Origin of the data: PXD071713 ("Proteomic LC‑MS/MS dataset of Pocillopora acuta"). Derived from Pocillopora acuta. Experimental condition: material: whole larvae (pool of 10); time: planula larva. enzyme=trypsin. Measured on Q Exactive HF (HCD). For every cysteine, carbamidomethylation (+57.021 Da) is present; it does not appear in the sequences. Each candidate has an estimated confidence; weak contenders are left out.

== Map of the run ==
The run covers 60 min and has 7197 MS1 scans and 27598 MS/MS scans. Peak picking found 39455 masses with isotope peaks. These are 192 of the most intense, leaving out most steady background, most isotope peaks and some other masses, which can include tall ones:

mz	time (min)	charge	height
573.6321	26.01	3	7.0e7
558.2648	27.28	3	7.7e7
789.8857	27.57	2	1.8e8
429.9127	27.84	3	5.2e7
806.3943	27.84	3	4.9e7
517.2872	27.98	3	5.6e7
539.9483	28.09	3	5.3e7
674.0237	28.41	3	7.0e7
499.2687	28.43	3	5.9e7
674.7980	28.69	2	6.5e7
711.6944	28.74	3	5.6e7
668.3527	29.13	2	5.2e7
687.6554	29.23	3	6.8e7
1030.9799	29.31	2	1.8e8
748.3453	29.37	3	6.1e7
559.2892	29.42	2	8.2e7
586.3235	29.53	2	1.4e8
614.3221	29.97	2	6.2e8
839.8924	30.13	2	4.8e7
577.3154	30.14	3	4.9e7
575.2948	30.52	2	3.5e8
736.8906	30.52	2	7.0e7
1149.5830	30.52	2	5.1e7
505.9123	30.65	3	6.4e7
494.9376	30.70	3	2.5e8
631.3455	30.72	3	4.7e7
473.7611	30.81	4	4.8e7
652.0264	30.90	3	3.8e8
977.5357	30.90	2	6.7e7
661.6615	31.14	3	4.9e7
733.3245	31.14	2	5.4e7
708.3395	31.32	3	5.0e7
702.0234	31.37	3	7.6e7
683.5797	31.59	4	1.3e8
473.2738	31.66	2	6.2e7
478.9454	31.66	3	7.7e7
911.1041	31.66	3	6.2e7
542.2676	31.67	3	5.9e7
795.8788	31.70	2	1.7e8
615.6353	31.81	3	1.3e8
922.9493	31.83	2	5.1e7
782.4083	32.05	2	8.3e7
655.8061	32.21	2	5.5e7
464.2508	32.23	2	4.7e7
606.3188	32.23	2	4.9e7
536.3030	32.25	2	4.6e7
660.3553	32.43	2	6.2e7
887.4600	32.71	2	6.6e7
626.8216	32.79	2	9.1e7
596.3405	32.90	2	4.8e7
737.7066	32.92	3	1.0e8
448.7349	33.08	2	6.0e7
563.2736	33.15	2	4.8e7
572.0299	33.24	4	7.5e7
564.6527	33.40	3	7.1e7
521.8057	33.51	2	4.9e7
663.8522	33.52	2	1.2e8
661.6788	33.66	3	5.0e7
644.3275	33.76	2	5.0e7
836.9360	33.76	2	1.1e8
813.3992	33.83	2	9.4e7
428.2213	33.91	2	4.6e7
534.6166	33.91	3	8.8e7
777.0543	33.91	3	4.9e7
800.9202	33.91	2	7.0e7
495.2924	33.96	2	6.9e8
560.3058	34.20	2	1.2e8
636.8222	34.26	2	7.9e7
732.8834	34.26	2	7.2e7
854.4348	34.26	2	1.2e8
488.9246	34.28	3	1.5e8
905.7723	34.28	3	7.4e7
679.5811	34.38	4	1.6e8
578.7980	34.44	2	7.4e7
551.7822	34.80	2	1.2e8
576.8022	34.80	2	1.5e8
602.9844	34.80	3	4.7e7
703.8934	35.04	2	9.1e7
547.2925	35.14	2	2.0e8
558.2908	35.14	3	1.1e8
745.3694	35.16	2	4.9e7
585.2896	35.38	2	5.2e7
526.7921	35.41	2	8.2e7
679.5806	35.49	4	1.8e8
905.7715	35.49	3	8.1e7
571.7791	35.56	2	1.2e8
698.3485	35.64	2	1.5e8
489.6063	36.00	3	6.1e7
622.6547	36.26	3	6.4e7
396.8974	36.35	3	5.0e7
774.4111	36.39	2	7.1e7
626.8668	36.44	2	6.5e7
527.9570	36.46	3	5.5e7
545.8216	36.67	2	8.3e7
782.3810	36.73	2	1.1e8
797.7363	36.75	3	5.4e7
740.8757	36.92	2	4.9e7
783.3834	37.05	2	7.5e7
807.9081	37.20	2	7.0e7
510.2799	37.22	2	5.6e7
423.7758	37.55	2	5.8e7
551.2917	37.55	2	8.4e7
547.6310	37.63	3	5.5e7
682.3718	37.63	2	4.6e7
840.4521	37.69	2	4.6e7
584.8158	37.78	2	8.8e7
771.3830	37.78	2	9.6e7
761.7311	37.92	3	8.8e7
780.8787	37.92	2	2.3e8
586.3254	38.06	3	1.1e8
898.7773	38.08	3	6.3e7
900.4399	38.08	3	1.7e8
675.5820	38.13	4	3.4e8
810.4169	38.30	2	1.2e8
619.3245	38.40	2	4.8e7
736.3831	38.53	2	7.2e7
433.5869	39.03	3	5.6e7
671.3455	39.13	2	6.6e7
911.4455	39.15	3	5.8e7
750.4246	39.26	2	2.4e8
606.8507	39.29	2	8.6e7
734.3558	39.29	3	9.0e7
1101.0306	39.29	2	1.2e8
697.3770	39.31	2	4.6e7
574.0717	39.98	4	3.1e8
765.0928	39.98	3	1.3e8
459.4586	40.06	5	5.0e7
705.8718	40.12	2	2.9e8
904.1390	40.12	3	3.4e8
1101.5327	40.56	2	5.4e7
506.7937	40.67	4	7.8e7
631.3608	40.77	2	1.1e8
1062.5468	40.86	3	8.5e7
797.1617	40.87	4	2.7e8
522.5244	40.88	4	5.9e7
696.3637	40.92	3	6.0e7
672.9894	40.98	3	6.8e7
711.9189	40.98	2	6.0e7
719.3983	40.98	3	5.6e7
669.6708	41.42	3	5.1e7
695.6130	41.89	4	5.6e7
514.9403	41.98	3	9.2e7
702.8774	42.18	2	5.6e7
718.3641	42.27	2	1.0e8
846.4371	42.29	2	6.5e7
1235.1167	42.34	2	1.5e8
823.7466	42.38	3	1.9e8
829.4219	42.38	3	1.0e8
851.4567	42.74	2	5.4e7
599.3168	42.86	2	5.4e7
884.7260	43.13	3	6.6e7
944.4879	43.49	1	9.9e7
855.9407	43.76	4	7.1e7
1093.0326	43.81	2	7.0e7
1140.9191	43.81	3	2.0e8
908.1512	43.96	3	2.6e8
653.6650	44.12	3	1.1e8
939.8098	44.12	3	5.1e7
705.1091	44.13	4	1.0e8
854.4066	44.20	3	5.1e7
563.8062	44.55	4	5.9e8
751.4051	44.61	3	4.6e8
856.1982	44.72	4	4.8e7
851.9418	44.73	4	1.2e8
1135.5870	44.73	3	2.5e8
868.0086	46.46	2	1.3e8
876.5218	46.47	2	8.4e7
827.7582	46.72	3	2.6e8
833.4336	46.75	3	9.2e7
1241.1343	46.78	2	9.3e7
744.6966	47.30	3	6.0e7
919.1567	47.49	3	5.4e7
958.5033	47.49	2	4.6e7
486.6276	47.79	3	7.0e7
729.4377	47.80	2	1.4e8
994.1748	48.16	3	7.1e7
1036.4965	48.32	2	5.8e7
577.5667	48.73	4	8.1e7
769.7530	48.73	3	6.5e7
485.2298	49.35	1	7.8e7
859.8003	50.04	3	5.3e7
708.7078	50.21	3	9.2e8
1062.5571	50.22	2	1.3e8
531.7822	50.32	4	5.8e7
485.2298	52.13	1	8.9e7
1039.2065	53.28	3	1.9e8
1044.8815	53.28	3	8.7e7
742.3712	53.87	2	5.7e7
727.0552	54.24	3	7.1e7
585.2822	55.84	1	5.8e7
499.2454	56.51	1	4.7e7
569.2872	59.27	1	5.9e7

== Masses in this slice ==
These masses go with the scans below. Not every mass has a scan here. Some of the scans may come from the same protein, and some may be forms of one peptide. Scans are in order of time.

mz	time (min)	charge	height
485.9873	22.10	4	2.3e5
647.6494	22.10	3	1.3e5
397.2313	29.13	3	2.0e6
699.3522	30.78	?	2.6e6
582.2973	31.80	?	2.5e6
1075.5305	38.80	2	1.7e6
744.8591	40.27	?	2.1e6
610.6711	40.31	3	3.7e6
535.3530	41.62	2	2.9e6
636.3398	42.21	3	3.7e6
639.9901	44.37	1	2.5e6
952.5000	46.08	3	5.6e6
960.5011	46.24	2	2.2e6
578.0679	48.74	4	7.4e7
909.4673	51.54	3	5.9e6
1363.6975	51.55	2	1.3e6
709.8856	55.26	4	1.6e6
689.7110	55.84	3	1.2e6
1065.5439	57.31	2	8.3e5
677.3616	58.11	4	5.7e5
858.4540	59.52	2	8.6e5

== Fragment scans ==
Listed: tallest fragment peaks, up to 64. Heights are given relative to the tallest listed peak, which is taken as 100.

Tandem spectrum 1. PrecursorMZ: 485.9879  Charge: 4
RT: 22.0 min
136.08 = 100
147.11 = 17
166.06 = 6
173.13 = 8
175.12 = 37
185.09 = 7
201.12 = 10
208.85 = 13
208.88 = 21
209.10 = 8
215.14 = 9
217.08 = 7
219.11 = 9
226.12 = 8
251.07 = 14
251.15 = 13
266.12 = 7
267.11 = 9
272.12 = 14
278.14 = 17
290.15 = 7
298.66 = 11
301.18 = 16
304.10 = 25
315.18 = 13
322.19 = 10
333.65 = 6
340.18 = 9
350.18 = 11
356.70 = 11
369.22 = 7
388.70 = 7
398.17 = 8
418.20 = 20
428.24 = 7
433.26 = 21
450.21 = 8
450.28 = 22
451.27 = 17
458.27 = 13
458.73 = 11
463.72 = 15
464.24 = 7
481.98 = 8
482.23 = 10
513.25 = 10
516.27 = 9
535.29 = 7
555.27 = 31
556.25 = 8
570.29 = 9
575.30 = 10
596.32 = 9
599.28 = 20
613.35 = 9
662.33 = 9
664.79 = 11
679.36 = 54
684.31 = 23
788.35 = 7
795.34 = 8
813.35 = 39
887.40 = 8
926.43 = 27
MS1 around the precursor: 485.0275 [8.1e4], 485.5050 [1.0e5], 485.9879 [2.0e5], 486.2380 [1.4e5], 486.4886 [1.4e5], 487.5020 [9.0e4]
Matched peaks: 136.08 = imm(Y); 175.12 = y1; 209.10 = AH internal; 266.12 = HQ internal; 272.12 = GDV internal; 278.14 = y4^2; 290.15 = y2; 298.66 = b5-NH3^2; 322.19 = LAH internal; 333.65 = y5-H2O^2; 398.17 = y6-H2O^2; 418.20 = y3; 433.26 = b4-NH3; 450.21 = b8-NH3^2; 450.28 = b4; 458.73 = b8^2; 463.72 = y7^2; 513.25 = y8^2; 555.27 = y4; 596.32 = b5-NH3; 599.28 = y10^2; 613.35 = b5; 664.79 = y11^2; 684.31 = y5; 795.34 = y6-H2O; 813.35 = y6; 926.43 = y7
Top candidate: KLAHYMGDVLEEHQDR - near certain

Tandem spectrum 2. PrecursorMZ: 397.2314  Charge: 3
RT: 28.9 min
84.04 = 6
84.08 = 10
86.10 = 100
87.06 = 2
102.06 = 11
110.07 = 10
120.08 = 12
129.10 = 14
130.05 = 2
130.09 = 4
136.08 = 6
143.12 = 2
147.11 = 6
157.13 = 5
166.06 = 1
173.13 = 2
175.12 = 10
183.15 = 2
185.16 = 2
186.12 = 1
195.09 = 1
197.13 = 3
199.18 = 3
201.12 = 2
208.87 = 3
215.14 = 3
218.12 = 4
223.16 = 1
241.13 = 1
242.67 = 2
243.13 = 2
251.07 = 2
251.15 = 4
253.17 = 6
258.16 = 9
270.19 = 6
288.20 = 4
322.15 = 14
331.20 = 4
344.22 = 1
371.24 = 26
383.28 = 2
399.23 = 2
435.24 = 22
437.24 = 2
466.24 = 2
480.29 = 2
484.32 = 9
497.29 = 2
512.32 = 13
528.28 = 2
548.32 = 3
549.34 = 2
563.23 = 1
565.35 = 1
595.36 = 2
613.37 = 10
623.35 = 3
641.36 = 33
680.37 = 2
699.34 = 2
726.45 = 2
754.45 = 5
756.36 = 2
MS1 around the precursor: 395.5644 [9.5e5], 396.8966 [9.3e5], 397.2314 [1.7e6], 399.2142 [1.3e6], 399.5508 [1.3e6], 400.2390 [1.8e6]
Matched peaks: no ion series assigned
Top candidate: unassigned

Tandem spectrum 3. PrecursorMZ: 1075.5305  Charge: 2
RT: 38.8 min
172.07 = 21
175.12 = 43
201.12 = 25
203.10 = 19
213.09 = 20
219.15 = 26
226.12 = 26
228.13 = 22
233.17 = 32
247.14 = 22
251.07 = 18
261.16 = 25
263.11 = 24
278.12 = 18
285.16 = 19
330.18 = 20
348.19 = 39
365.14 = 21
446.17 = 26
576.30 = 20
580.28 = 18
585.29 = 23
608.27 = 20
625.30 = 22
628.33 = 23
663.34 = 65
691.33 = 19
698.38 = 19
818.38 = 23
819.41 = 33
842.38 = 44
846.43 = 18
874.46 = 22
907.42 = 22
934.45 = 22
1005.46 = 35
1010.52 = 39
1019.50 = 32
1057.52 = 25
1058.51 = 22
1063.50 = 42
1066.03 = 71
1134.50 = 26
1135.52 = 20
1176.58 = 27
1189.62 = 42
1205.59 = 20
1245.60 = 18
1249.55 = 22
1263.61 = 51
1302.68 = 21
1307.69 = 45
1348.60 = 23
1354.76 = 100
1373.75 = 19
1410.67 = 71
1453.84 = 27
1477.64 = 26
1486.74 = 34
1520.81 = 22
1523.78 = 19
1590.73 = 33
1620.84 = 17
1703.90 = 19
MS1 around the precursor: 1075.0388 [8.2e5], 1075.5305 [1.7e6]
Matched peaks: 175.12 = y1; 576.30 = y6; 580.28 = b10^2; 663.34 = y7; 842.38 = b7; 1010.52 = y19^2; 1066.03 = precursor-H2O^2; 1307.69 = y13; 1486.74 = b13; 1703.90 = y17
Top candidate: ECRPIADIGFVIDSSGSIGR via the M+1 peak - very likely

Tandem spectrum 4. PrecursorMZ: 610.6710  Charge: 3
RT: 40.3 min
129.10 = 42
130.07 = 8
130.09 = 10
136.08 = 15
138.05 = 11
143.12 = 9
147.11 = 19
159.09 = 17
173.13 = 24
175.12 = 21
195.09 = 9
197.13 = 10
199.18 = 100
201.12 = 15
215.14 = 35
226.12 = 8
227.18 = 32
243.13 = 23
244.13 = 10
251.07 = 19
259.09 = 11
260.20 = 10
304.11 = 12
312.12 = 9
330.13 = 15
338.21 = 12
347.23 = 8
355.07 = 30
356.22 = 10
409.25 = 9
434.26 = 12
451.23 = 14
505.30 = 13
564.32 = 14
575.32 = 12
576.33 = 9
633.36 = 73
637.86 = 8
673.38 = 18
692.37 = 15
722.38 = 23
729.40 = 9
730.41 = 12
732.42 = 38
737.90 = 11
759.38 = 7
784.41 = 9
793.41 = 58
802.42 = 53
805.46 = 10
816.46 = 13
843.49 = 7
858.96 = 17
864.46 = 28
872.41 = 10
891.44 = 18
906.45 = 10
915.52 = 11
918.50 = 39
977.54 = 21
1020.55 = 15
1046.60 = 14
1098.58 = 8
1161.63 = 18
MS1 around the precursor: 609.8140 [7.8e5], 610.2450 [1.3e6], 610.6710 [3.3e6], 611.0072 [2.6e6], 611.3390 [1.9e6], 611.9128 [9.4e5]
Matched peaks: 129.10 = y1-H2O; 130.09 = y1-NH3; 147.11 = y1; 159.09 = imm(W); 173.13 = SL-CO internal; 199.18 = a2; 201.12 = SL internal; 215.14 = IE-CO internal; 227.18 = b2; 243.13 = IE internal; 244.13 = DK internal; 259.09 = EE internal; 260.20 = y2; 312.12 = EEA-H2O internal; 330.13 = EEA internal; 338.21 = b3-H2O; 347.23 = y3; 356.22 = b3; 434.26 = y4; 505.30 = y5; 576.33 = y6; 633.36 = y7; 637.86 = y12^2; 673.38 = y13^2; 732.42 = y8; 737.90 = y14^2; 784.41 = b7; 793.41 = y15-H2O^2; 802.42 = y15^2; 858.96 = y16^2; 918.50 = y9; 1046.60 = y10; 1098.58 = b9; 1161.63 = y11
Top candidate: IIEEALDKWVGAASSLK - near certain

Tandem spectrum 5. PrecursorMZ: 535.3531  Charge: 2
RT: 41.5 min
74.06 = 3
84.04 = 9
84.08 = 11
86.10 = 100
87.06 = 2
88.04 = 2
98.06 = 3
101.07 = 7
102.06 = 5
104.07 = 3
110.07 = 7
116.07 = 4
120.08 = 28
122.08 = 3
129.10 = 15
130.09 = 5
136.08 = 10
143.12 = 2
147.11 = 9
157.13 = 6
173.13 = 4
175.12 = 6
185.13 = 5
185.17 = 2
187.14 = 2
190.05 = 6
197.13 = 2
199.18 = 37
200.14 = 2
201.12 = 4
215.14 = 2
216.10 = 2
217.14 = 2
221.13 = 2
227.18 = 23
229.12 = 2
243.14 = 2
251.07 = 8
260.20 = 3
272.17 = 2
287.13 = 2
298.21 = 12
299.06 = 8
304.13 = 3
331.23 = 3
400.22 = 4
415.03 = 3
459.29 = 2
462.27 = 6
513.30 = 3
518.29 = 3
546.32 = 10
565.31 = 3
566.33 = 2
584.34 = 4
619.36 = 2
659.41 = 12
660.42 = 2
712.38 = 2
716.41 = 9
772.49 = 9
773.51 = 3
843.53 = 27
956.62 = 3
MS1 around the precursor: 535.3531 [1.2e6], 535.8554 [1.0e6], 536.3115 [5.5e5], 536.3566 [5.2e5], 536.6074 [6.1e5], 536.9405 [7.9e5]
Matched peaks: 84.04 = imm(Q-NH3); 84.08 = imm(K-NH3); 86.10 = imm(L/I); 101.07 = imm(Q); 129.10 = y1-H2O; 130.09 = y1-NH3; 147.11 = y1; 157.13 = LA-CO internal; 173.13 = LS-CO internal; 185.13 = LA internal; 199.18 = a2; 201.12 = LS internal; 216.10 = SQ internal; 227.18 = b2; 260.20 = y2; 287.13 = SQA internal; 298.21 = b3; 331.23 = y3; 400.22 = LSQA internal; 459.29 = y4; 546.32 = y5; 659.41 = y6; 772.49 = y7; 843.53 = y8
Top candidate: LLALLSQALK - near certain

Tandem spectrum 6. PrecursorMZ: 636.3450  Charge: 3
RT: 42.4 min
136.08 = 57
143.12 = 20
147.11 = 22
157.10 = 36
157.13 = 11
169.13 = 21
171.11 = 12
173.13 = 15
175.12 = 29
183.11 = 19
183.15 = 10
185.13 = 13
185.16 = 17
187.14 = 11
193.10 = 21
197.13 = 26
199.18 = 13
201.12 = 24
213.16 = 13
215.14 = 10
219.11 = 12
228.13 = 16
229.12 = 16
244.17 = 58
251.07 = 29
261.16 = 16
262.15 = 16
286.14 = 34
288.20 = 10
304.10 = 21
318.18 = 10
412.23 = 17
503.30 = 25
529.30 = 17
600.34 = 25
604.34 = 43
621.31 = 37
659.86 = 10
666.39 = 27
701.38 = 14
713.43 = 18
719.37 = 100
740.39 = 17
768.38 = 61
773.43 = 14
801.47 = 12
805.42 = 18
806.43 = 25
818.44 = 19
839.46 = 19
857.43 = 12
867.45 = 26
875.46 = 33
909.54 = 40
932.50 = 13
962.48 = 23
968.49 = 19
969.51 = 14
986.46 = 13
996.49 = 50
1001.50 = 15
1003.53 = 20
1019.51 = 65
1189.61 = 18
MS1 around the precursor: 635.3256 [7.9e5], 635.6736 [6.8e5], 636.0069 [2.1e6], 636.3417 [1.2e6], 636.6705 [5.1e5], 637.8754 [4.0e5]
Matched peaks: 157.10 = b2; 175.12 = y1; 228.13 = GIG internal; 286.14 = b3; 288.20 = y2; 318.18 = VFA internal; 503.30 = y4; 604.34 = y5; 719.37 = y6; 773.43 = b8; 818.44 = y7; 857.43 = y8-H2O; 875.46 = y8; 962.48 = y9; 1001.50 = y10-H2O; 1019.51 = y10; 1189.61 = y12
Top candidate: GVEVFALGIGSGVDTSQLR via the M+2 peak - near certain

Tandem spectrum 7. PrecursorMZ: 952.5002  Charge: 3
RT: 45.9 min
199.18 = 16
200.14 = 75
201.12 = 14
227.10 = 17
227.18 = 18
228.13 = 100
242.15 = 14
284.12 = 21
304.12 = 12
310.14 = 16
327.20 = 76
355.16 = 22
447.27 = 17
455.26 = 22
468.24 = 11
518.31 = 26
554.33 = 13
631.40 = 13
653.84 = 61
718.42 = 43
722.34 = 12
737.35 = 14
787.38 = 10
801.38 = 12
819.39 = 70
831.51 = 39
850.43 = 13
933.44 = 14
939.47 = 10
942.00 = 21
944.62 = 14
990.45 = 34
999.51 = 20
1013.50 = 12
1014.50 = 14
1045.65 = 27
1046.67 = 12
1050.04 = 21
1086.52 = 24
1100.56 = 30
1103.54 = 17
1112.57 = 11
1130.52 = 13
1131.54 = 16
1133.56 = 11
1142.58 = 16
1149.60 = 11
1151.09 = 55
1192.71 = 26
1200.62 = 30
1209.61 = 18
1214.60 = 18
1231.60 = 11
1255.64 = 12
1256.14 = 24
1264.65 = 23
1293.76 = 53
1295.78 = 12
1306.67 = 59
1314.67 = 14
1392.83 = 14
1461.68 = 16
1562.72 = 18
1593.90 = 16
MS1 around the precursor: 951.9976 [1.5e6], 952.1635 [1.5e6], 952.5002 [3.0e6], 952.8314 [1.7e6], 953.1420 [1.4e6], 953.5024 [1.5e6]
Matched peaks: 199.18 = IL-CO internal; 200.14 = a2; 201.12 = VT internal; 227.18 = IL internal; 228.13 = b2; 327.20 = b3; 447.27 = y4; 455.26 = b4; 518.31 = y5; 554.33 = b5; 631.40 = y6; 718.42 = y7; 831.51 = y8; 942.00 = y18^2; 999.51 = y19^2; 1045.65 = y10; 1050.04 = y20^2; 1100.56 = y21^2; 1142.58 = y22-NH3^2; 1151.09 = y22^2; 1192.71 = y11; 1200.62 = y23^2; 1255.64 = y24-H2O^2; 1256.14 = y24-NH3^2; 1264.65 = y24^2; 1293.76 = y12; 1392.83 = y13; 1593.90 = y15
Top candidate: NLVQVTTTDSSDNSVTFTILSLASGRK via the M+1 peak - near certain

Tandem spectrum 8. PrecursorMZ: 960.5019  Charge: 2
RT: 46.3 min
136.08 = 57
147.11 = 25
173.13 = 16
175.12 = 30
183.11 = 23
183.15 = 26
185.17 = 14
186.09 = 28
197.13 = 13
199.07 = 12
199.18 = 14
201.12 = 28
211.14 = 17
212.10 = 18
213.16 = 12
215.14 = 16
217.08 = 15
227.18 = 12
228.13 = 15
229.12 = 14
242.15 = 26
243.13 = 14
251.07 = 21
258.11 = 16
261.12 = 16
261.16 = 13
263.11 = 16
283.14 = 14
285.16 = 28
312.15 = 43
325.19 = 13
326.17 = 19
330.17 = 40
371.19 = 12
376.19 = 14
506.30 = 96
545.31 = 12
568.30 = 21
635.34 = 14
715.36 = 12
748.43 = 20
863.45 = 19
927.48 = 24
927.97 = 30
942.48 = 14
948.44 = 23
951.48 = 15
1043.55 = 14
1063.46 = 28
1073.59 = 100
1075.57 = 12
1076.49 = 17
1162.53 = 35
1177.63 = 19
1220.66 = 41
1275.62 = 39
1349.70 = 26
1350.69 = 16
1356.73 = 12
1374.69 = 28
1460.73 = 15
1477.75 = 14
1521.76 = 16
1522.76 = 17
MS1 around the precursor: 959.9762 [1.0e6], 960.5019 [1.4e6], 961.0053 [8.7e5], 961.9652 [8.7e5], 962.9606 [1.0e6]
Matched peaks: 136.08 = imm(Y); 147.11 = y1; 173.13 = a2; 183.11 = b2-H2O; 183.15 = PI-CO internal; 199.07 = SE-H2O internal; 201.12 = b2; 211.14 = PI internal; 215.14 = EL-CO internal; 217.08 = SE internal; 229.12 = ID internal; 242.15 = LQ internal; 243.13 = EL internal; 258.11 = QE internal; 261.12 = PY internal; 312.15 = b3-H2O; 326.17 = PID internal; 330.17 = b3; 371.19 = ELQ internal; 506.30 = y4; 568.30 = PIDLE internal; 635.34 = y5; 748.43 = y6; 863.45 = y7; 1073.59 = y9; 1220.66 = y10; 1349.70 = y11; 1460.73 = y12-NH3; 1477.75 = y12
Top candidate: LSELQEFPIDLEPYVK - near certain

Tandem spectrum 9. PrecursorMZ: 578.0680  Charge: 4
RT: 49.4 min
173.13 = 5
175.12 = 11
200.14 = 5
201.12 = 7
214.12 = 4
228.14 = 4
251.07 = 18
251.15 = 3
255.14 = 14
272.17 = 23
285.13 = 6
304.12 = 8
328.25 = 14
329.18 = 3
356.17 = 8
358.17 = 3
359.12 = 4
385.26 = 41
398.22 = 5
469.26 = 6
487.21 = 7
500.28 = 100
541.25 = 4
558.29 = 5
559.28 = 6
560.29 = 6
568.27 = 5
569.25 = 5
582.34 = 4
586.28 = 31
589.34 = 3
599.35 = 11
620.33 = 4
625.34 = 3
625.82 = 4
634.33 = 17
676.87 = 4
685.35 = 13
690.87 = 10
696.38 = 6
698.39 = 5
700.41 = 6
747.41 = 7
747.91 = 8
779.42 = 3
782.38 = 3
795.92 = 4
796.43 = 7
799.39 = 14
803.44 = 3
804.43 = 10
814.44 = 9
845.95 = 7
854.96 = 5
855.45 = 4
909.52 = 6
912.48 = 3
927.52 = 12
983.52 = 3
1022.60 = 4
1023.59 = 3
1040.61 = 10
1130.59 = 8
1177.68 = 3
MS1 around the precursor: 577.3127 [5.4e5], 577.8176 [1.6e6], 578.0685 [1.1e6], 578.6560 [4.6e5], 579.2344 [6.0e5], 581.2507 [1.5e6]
Matched peaks: 175.12 = y1; 201.12 = a2; 228.14 = y4-NH3^2; 255.14 = y2-NH3; 272.17 = y2; 385.26 = y3; 582.34 = y5-H2O; 696.38 = b13-H2O^2; 845.95 = b16-H2O^2; 854.96 = b16^2; 855.45 = b8
Top candidate: IDEVLVDAADVLRDAIQSIPR via the M+1 peak - toss-up

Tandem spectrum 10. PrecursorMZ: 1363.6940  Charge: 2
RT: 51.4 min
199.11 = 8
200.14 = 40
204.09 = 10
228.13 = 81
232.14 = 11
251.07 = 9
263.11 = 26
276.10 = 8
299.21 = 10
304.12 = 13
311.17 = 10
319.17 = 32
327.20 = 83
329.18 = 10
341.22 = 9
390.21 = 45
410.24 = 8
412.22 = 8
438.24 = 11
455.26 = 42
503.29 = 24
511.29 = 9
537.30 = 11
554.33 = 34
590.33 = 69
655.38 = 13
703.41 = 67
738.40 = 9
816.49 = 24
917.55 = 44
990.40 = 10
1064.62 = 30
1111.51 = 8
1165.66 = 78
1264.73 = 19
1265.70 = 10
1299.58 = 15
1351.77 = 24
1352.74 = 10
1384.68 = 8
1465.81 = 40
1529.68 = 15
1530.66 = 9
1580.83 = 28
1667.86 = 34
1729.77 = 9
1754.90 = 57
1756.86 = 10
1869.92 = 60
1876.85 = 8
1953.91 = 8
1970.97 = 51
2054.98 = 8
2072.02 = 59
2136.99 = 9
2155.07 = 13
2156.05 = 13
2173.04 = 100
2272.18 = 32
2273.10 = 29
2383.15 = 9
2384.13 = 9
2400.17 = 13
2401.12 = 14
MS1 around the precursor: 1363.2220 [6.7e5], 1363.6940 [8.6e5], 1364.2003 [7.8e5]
Matched peaks: 200.14 = a2; 228.13 = b2; 232.14 = y2; 299.21 = a3; 311.17 = QVT-H2O internal; 319.17 = y3; 327.20 = b3; 329.18 = QVT internal; 341.22 = LVQ internal; 390.21 = y4; 438.24 = b4-NH3; 455.26 = b4; 503.29 = y5; 537.30 = b5-NH3; 554.33 = b5; 590.33 = y6; 655.38 = b6; 703.41 = y7; 816.49 = y8; 917.55 = y9; 1064.62 = y10; 1165.66 = y11; 1264.73 = y12; 1351.77 = y13; 1465.81 = y14; 1580.83 = y15; 1667.86 = y16; 1754.90 = y17; 1869.92 = y18; 1970.97 = y19; 2054.98 = y20-NH3; 2072.02 = y20; 2155.07 = y21-H2O; 2156.05 = y21-NH3; 2173.04 = y21; 2383.15 = y23-NH3; 2400.17 = y23
Top candidate: NLVQVTTTDSSDNSVTFTILSLASGR - near certain

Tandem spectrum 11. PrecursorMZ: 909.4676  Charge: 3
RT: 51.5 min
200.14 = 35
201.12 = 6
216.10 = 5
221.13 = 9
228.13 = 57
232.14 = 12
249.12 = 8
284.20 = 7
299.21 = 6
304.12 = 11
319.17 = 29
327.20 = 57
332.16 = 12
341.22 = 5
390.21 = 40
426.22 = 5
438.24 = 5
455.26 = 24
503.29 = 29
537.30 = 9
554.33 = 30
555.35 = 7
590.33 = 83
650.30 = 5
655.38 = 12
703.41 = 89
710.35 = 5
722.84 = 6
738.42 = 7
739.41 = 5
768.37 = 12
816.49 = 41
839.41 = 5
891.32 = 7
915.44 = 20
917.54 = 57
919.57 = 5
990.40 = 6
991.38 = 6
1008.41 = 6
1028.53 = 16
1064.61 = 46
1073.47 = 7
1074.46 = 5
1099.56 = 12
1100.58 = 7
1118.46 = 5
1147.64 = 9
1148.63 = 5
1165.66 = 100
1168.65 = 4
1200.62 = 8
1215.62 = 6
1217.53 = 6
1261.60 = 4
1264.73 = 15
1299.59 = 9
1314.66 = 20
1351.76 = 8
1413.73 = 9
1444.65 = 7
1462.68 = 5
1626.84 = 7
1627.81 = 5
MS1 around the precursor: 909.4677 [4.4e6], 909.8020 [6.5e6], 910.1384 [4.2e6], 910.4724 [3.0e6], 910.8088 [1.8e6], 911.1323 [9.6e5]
The same neutral mass as scan 10, in a different charge state and at about the same time. Shared peaks include that scan's y6, y7, y8, y9, y10, y11, y12 and y13.
Matched peaks: 200.14 = a2; 201.12 = VT internal; 216.10 = ASG internal; 221.13 = TF-CO internal; 228.13 = b2; 232.14 = y2; 249.12 = TF internal; 299.21 = a3; 319.17 = y3; 327.20 = b3; 341.22 = LVQ internal; 390.21 = y4; 438.24 = b4-NH3; 455.26 = b4; 503.29 = y5; 537.30 = b5-NH3; 554.33 = b5; 590.33 = y6; 655.38 = b6; 703.41 = y7; 738.42 = b7-H2O; 816.49 = y8; 917.54 = y9; 1064.61 = y10; 1147.64 = y11-H2O; 1148.63 = y11-NH3; 1165.66 = y11; 1261.60 = b12; 1264.73 = y12; 1351.76 = y13; 1444.65 = b14-H2O
Top candidate: NLVQVTTTDSSDNSVTFTILSLASGR - near certain

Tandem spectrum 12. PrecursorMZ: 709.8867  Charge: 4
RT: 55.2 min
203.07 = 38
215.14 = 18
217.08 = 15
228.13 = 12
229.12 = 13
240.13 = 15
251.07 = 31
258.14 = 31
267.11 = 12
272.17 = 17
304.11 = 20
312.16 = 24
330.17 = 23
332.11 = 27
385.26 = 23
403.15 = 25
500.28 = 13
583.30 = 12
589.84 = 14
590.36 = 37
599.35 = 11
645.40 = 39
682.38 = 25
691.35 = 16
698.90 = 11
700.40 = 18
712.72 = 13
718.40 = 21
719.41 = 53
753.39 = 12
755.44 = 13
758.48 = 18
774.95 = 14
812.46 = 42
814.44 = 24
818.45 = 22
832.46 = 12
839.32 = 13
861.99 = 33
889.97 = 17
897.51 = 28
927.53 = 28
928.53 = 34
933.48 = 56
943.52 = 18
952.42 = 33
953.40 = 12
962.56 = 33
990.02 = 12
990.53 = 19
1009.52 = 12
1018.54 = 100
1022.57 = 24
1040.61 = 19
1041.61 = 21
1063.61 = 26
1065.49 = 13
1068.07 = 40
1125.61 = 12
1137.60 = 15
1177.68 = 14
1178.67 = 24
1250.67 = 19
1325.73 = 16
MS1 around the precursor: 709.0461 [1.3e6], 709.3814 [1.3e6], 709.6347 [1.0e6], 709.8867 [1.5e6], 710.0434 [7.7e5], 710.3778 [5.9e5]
Matched peaks: 240.13 = b3-H2O; 258.14 = b3; 312.16 = TLD-H2O internal; 330.17 = TLD internal; 590.36 = y5; 682.38 = b7-H2O; 718.40 = y13^2; 719.41 = y6; 774.95 = y14^2; 832.46 = y15^2; 889.97 = y16^2; 933.48 = y17^2; 990.02 = y18^2; 990.53 = y18^2 M+1; 1009.52 = y19-H2O^2; 1018.54 = y19^2; 1022.57 = y9; 1068.07 = y20^2; 1137.60 = y10; 1250.67 = y11
Top candidate: VGTLDTLVGLSDDLGKLDGFVESVTRK via the M+2 peak - near certain

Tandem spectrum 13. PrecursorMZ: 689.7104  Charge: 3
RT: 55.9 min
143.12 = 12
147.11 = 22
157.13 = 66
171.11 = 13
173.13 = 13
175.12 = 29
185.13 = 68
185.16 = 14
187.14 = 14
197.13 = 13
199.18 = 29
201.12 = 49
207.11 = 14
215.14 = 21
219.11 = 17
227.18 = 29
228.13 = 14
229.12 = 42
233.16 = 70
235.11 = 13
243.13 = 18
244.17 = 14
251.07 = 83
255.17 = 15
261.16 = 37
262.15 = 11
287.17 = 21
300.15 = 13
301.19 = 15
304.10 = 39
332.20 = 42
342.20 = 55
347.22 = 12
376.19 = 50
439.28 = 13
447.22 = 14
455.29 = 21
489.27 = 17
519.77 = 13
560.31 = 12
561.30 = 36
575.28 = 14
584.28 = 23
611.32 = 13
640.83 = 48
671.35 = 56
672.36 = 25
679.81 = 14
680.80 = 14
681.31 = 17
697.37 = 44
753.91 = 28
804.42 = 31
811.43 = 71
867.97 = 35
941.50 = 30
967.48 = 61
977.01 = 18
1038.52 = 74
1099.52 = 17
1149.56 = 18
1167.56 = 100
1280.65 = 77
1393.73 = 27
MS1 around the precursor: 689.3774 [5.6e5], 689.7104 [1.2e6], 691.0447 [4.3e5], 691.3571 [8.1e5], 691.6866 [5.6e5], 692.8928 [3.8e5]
Matched peaks: 157.13 = a2; 173.13 = IS-CO internal; 175.12 = y1; 185.13 = b2; 199.18 = LL-CO internal; 201.12 = IS internal; 207.11 = AY-CO internal; 215.14 = LE-CO internal; 219.11 = AF internal; 227.18 = LL internal; 229.12 = LD internal; 233.16 = FL-CO internal; 235.11 = AY internal; 243.13 = LE internal; 261.16 = FL internal; 262.15 = y2; 300.15 = GEI internal; 332.20 = b3; 342.20 = LDL internal; 376.19 = FLD internal; 447.22 = AFLD internal; 455.29 = LDLL internal; 489.27 = FLDL internal; 519.77 = y9^2; 560.31 = b5; 561.30 = y5; 575.28 = y10-H2O^2; 584.28 = y10^2; 640.83 = y11^2; 672.36 = y6-NH3; 697.37 = y12^2; 753.91 = y13^2; 804.42 = y7; 811.43 = y14^2; 867.97 = y15^2; 941.50 = y16^2; 967.48 = y8; 977.01 = y17^2; 1038.52 = y9; 1149.56 = y10-H2O; 1167.56 = y10; 1280.65 = y11; 1393.73 = y12
Top candidate: LAFLDLLLEAYDKGEISR via the M+1 peak - near certain

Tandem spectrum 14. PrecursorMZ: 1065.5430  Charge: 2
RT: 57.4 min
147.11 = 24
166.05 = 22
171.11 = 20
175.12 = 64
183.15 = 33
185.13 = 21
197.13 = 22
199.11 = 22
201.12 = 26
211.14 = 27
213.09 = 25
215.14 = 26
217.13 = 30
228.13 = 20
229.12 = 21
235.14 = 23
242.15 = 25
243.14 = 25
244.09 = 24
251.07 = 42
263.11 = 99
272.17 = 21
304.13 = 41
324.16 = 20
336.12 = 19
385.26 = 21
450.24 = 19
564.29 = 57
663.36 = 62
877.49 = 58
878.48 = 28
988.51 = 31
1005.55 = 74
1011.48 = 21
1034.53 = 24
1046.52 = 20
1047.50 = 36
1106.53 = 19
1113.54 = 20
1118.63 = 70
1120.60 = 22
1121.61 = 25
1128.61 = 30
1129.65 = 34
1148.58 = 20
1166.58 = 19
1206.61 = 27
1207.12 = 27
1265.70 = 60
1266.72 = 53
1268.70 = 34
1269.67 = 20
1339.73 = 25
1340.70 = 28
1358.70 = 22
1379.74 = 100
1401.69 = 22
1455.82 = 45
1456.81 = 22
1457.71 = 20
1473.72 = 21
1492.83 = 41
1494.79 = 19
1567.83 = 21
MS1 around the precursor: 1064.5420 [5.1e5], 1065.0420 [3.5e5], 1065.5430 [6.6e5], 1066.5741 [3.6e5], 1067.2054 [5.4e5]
Matched peaks: 175.12 = y1; 336.12 = YGD internal; 450.24 = y3; 564.29 = y4; 663.36 = y5; 877.49 = y7; 1005.55 = y8; 1118.63 = y9; 1265.70 = y10; 1379.74 = y11; 1492.83 = y12
Top candidate: ATYGDQLNFLQTIVNQFR via the M+2 peak - very likely / ATYGDQ(deam)LNFLQTIVNQFR via the M+1 peak - long shot
A deamidated peptide is hard to tell from a heavier isotope of the unmodified one.

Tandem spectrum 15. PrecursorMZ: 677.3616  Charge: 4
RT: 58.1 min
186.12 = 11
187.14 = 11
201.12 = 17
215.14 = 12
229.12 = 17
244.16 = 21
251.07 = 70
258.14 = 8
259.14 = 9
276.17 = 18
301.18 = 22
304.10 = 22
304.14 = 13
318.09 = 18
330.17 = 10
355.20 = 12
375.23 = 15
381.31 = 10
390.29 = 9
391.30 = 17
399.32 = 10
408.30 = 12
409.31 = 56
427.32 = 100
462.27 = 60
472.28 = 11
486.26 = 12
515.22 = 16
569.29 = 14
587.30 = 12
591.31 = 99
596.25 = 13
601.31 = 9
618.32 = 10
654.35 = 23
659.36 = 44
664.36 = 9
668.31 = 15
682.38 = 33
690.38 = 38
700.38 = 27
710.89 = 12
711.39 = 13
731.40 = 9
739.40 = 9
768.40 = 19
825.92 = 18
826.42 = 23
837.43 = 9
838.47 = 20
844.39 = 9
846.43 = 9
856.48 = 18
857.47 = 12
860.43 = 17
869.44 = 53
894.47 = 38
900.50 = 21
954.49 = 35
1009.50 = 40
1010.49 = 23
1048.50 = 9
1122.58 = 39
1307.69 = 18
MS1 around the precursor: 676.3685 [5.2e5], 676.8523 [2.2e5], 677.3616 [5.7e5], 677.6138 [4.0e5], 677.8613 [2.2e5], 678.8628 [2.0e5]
Matched peaks: 186.12 = GK internal; 187.14 = TL-CO internal; 201.12 = LS internal; 215.14 = TL internal; 229.12 = LD internal; 258.14 = b3; 259.14 = y2-NH3; 276.17 = y2; 318.09 = SDD internal; 330.17 = TLD internal; 375.23 = y3; 462.27 = y4; 486.26 = b5; 569.29 = b6-H2O; 587.30 = b6; 591.31 = y5; 654.35 = y12^2; 682.38 = b7-H2O; 690.38 = y6; 700.38 = b7; 710.89 = y13^2; 711.39 = y13^2 M+1; 768.40 = y14^2; 825.92 = y15^2; 826.42 = y15^2 M+1; 837.43 = y7; 838.47 = b9-H2O; 856.48 = b9; 860.43 = y16-H2O^2; 869.44 = y16^2; 894.47 = y8; 954.49 = y18^2; 1009.50 = y9; 1122.58 = y10; 1307.69 = y12
Top candidate: VGTLDTLVGLSDDLGKLDGFVESVTR - near certain

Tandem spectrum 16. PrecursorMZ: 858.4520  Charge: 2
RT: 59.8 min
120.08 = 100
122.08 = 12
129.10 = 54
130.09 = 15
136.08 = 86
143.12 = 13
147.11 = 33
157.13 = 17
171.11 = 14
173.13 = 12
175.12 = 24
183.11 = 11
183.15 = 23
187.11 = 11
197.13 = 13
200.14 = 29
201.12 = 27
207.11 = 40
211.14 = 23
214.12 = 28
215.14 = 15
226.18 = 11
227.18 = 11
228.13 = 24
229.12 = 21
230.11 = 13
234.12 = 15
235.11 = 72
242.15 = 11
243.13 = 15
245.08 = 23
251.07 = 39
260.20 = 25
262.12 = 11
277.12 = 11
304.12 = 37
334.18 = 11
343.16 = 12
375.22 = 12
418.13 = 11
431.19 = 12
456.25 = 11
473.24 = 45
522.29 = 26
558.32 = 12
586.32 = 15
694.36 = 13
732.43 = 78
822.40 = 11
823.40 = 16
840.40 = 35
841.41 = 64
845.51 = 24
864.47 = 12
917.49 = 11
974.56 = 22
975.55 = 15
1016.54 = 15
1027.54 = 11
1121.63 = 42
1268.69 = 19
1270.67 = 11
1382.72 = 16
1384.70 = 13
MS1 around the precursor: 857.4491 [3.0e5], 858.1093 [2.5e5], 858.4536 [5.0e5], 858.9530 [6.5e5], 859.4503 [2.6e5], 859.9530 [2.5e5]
Matched peaks: 120.08 = imm(F); 129.10 = y1-H2O; 130.09 = y1-NH3; 136.08 = imm(Y); 143.12 = AV-CO internal; 147.11 = y1; 171.11 = AV internal; 183.15 = LP-CO internal; 201.12 = DI-CO internal; 207.11 = a2; 211.14 = LP internal; 214.12 = VN internal; 215.14 = EL-CO internal; 229.12 = DI internal; 234.12 = NF-CO internal; 235.11 = b2; 243.13 = EL internal; 260.20 = y2; 262.12 = NF internal; 277.12 = FE internal; 334.18 = b3; 375.22 = y3; 431.19 = b4-NH3; 473.24 = PIFD internal; 522.29 = y4; 586.32 = PIFDI internal; 732.43 = y6; 845.51 = y7; 974.56 = y8; 1121.63 = y9; 1268.69 = y10; 1382.72 = y11
Top candidate: YAVNFFELPIFDIK - near certain

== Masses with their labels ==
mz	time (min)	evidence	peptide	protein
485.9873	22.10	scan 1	KLAHYMGDVLEEHQDR	V-type proton ATPase subunit C (A0AAU9WM74)
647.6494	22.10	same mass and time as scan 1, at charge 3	KLAHYMGDVLEEHQDR	V-type proton ATPase subunit C (A0AAU9WM74)
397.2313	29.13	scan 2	no label	-
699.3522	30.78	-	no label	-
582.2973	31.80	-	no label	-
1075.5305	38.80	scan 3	ECRPIADIGFVIDSSGSIGR via the M+1 peak	a variant or close relative of Uncharacterized protein (A0A3M6URF6)
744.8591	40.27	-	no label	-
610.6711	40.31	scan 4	IIEEALDKWVGAASSLK	Peptidase metallopeptidase domain-containing protein (A0AAU9VQW1)
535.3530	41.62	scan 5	LLALLSQALK	WD40 repeat-containing protein SMU1 (A0A3M6V1Y3)
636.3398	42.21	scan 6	GVEVFALGIGSGVDTSQLR via the M+2 peak	a variant or close relative of Uncharacterized protein (A0A3M6URF6)
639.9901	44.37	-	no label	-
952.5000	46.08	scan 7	NLVQVTTTDSSDNSVTFTILSLASGRK via the M+1 peak	Nucleoplasmin core domain-containing protein (A0A3M6UVH4)
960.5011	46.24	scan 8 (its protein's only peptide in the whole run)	LSELQEFPIDLEPYVK	Biogenesis of lysosome-related organelles complex 1 subunit 7 (A0A3M6TJ03) (rests on one peptide)
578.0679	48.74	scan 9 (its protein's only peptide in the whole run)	IDEVLVDAADVLRDAIQSIPR via the M+1 peak (uncertain)	VWFA domain-containing protein (A0A3M6UUD8), if the peptide is right (rests on one peptide)
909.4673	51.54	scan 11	NLVQVTTTDSSDNSVTFTILSLASGR	Nucleoplasmin core domain-containing protein (A0A3M6UVH4)
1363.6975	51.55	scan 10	NLVQVTTTDSSDNSVTFTILSLASGR	Nucleoplasmin core domain-containing protein (A0A3M6UVH4)
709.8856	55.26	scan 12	VGTLDTLVGLSDDLGKLDGFVESVTRK via the M+2 peak	V-type proton ATPase subunit C (A0AAU9WM74)
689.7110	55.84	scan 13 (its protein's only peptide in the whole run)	LAFLDLLLEAYDKGEISR via the M+1 peak	Cytochrome P450 (A0A3M6UHW2) (rests on one peptide)
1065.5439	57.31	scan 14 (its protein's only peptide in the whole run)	ATYGDQLNFLQTIVNQFR via the M+2 peak	VWFA domain-containing protein (A0A3M6UUD8) (rests on one peptide)
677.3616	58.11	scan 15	VGTLDTLVGLSDDLGKLDGFVESVTR	V-type proton ATPase subunit C (A0AAU9WM74)
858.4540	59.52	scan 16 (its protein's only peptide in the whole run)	YAVNFFELPIFDIK	VWFA domain-containing protein (A0A3M6UUD8) (rests on one peptide)

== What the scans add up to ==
- Scans 1, 12 and 15: 3 peptides of V-type proton ATPase subunit C (PMEA_00007338, A0AAU9WM74, Pocillopora meandrina). These scans cover residues 42-83 of its 483 residues.
- Scans 3 and 6: 2 peptides of Uncharacterized protein (pdam_00011689, A0A3M6URF6, Pocillopora damicornis) or of its close relatives.
- Scans 7, 10 and 11: 2 peptides of Nucleoplasmin core domain-containing protein (pdam_00005019, A0A3M6UVH4, Pocillopora damicornis). These scans cover residues 56-82 of its 292 residues.
- Scans 14 and 16: 2 peptides of VWFA domain-containing protein (pdam_00010588, A0A3M6UUD8, Pocillopora damicornis). These scans cover residues 248-265 and 3467-3480 of its 5133 residues. Scan 9 may belong here too.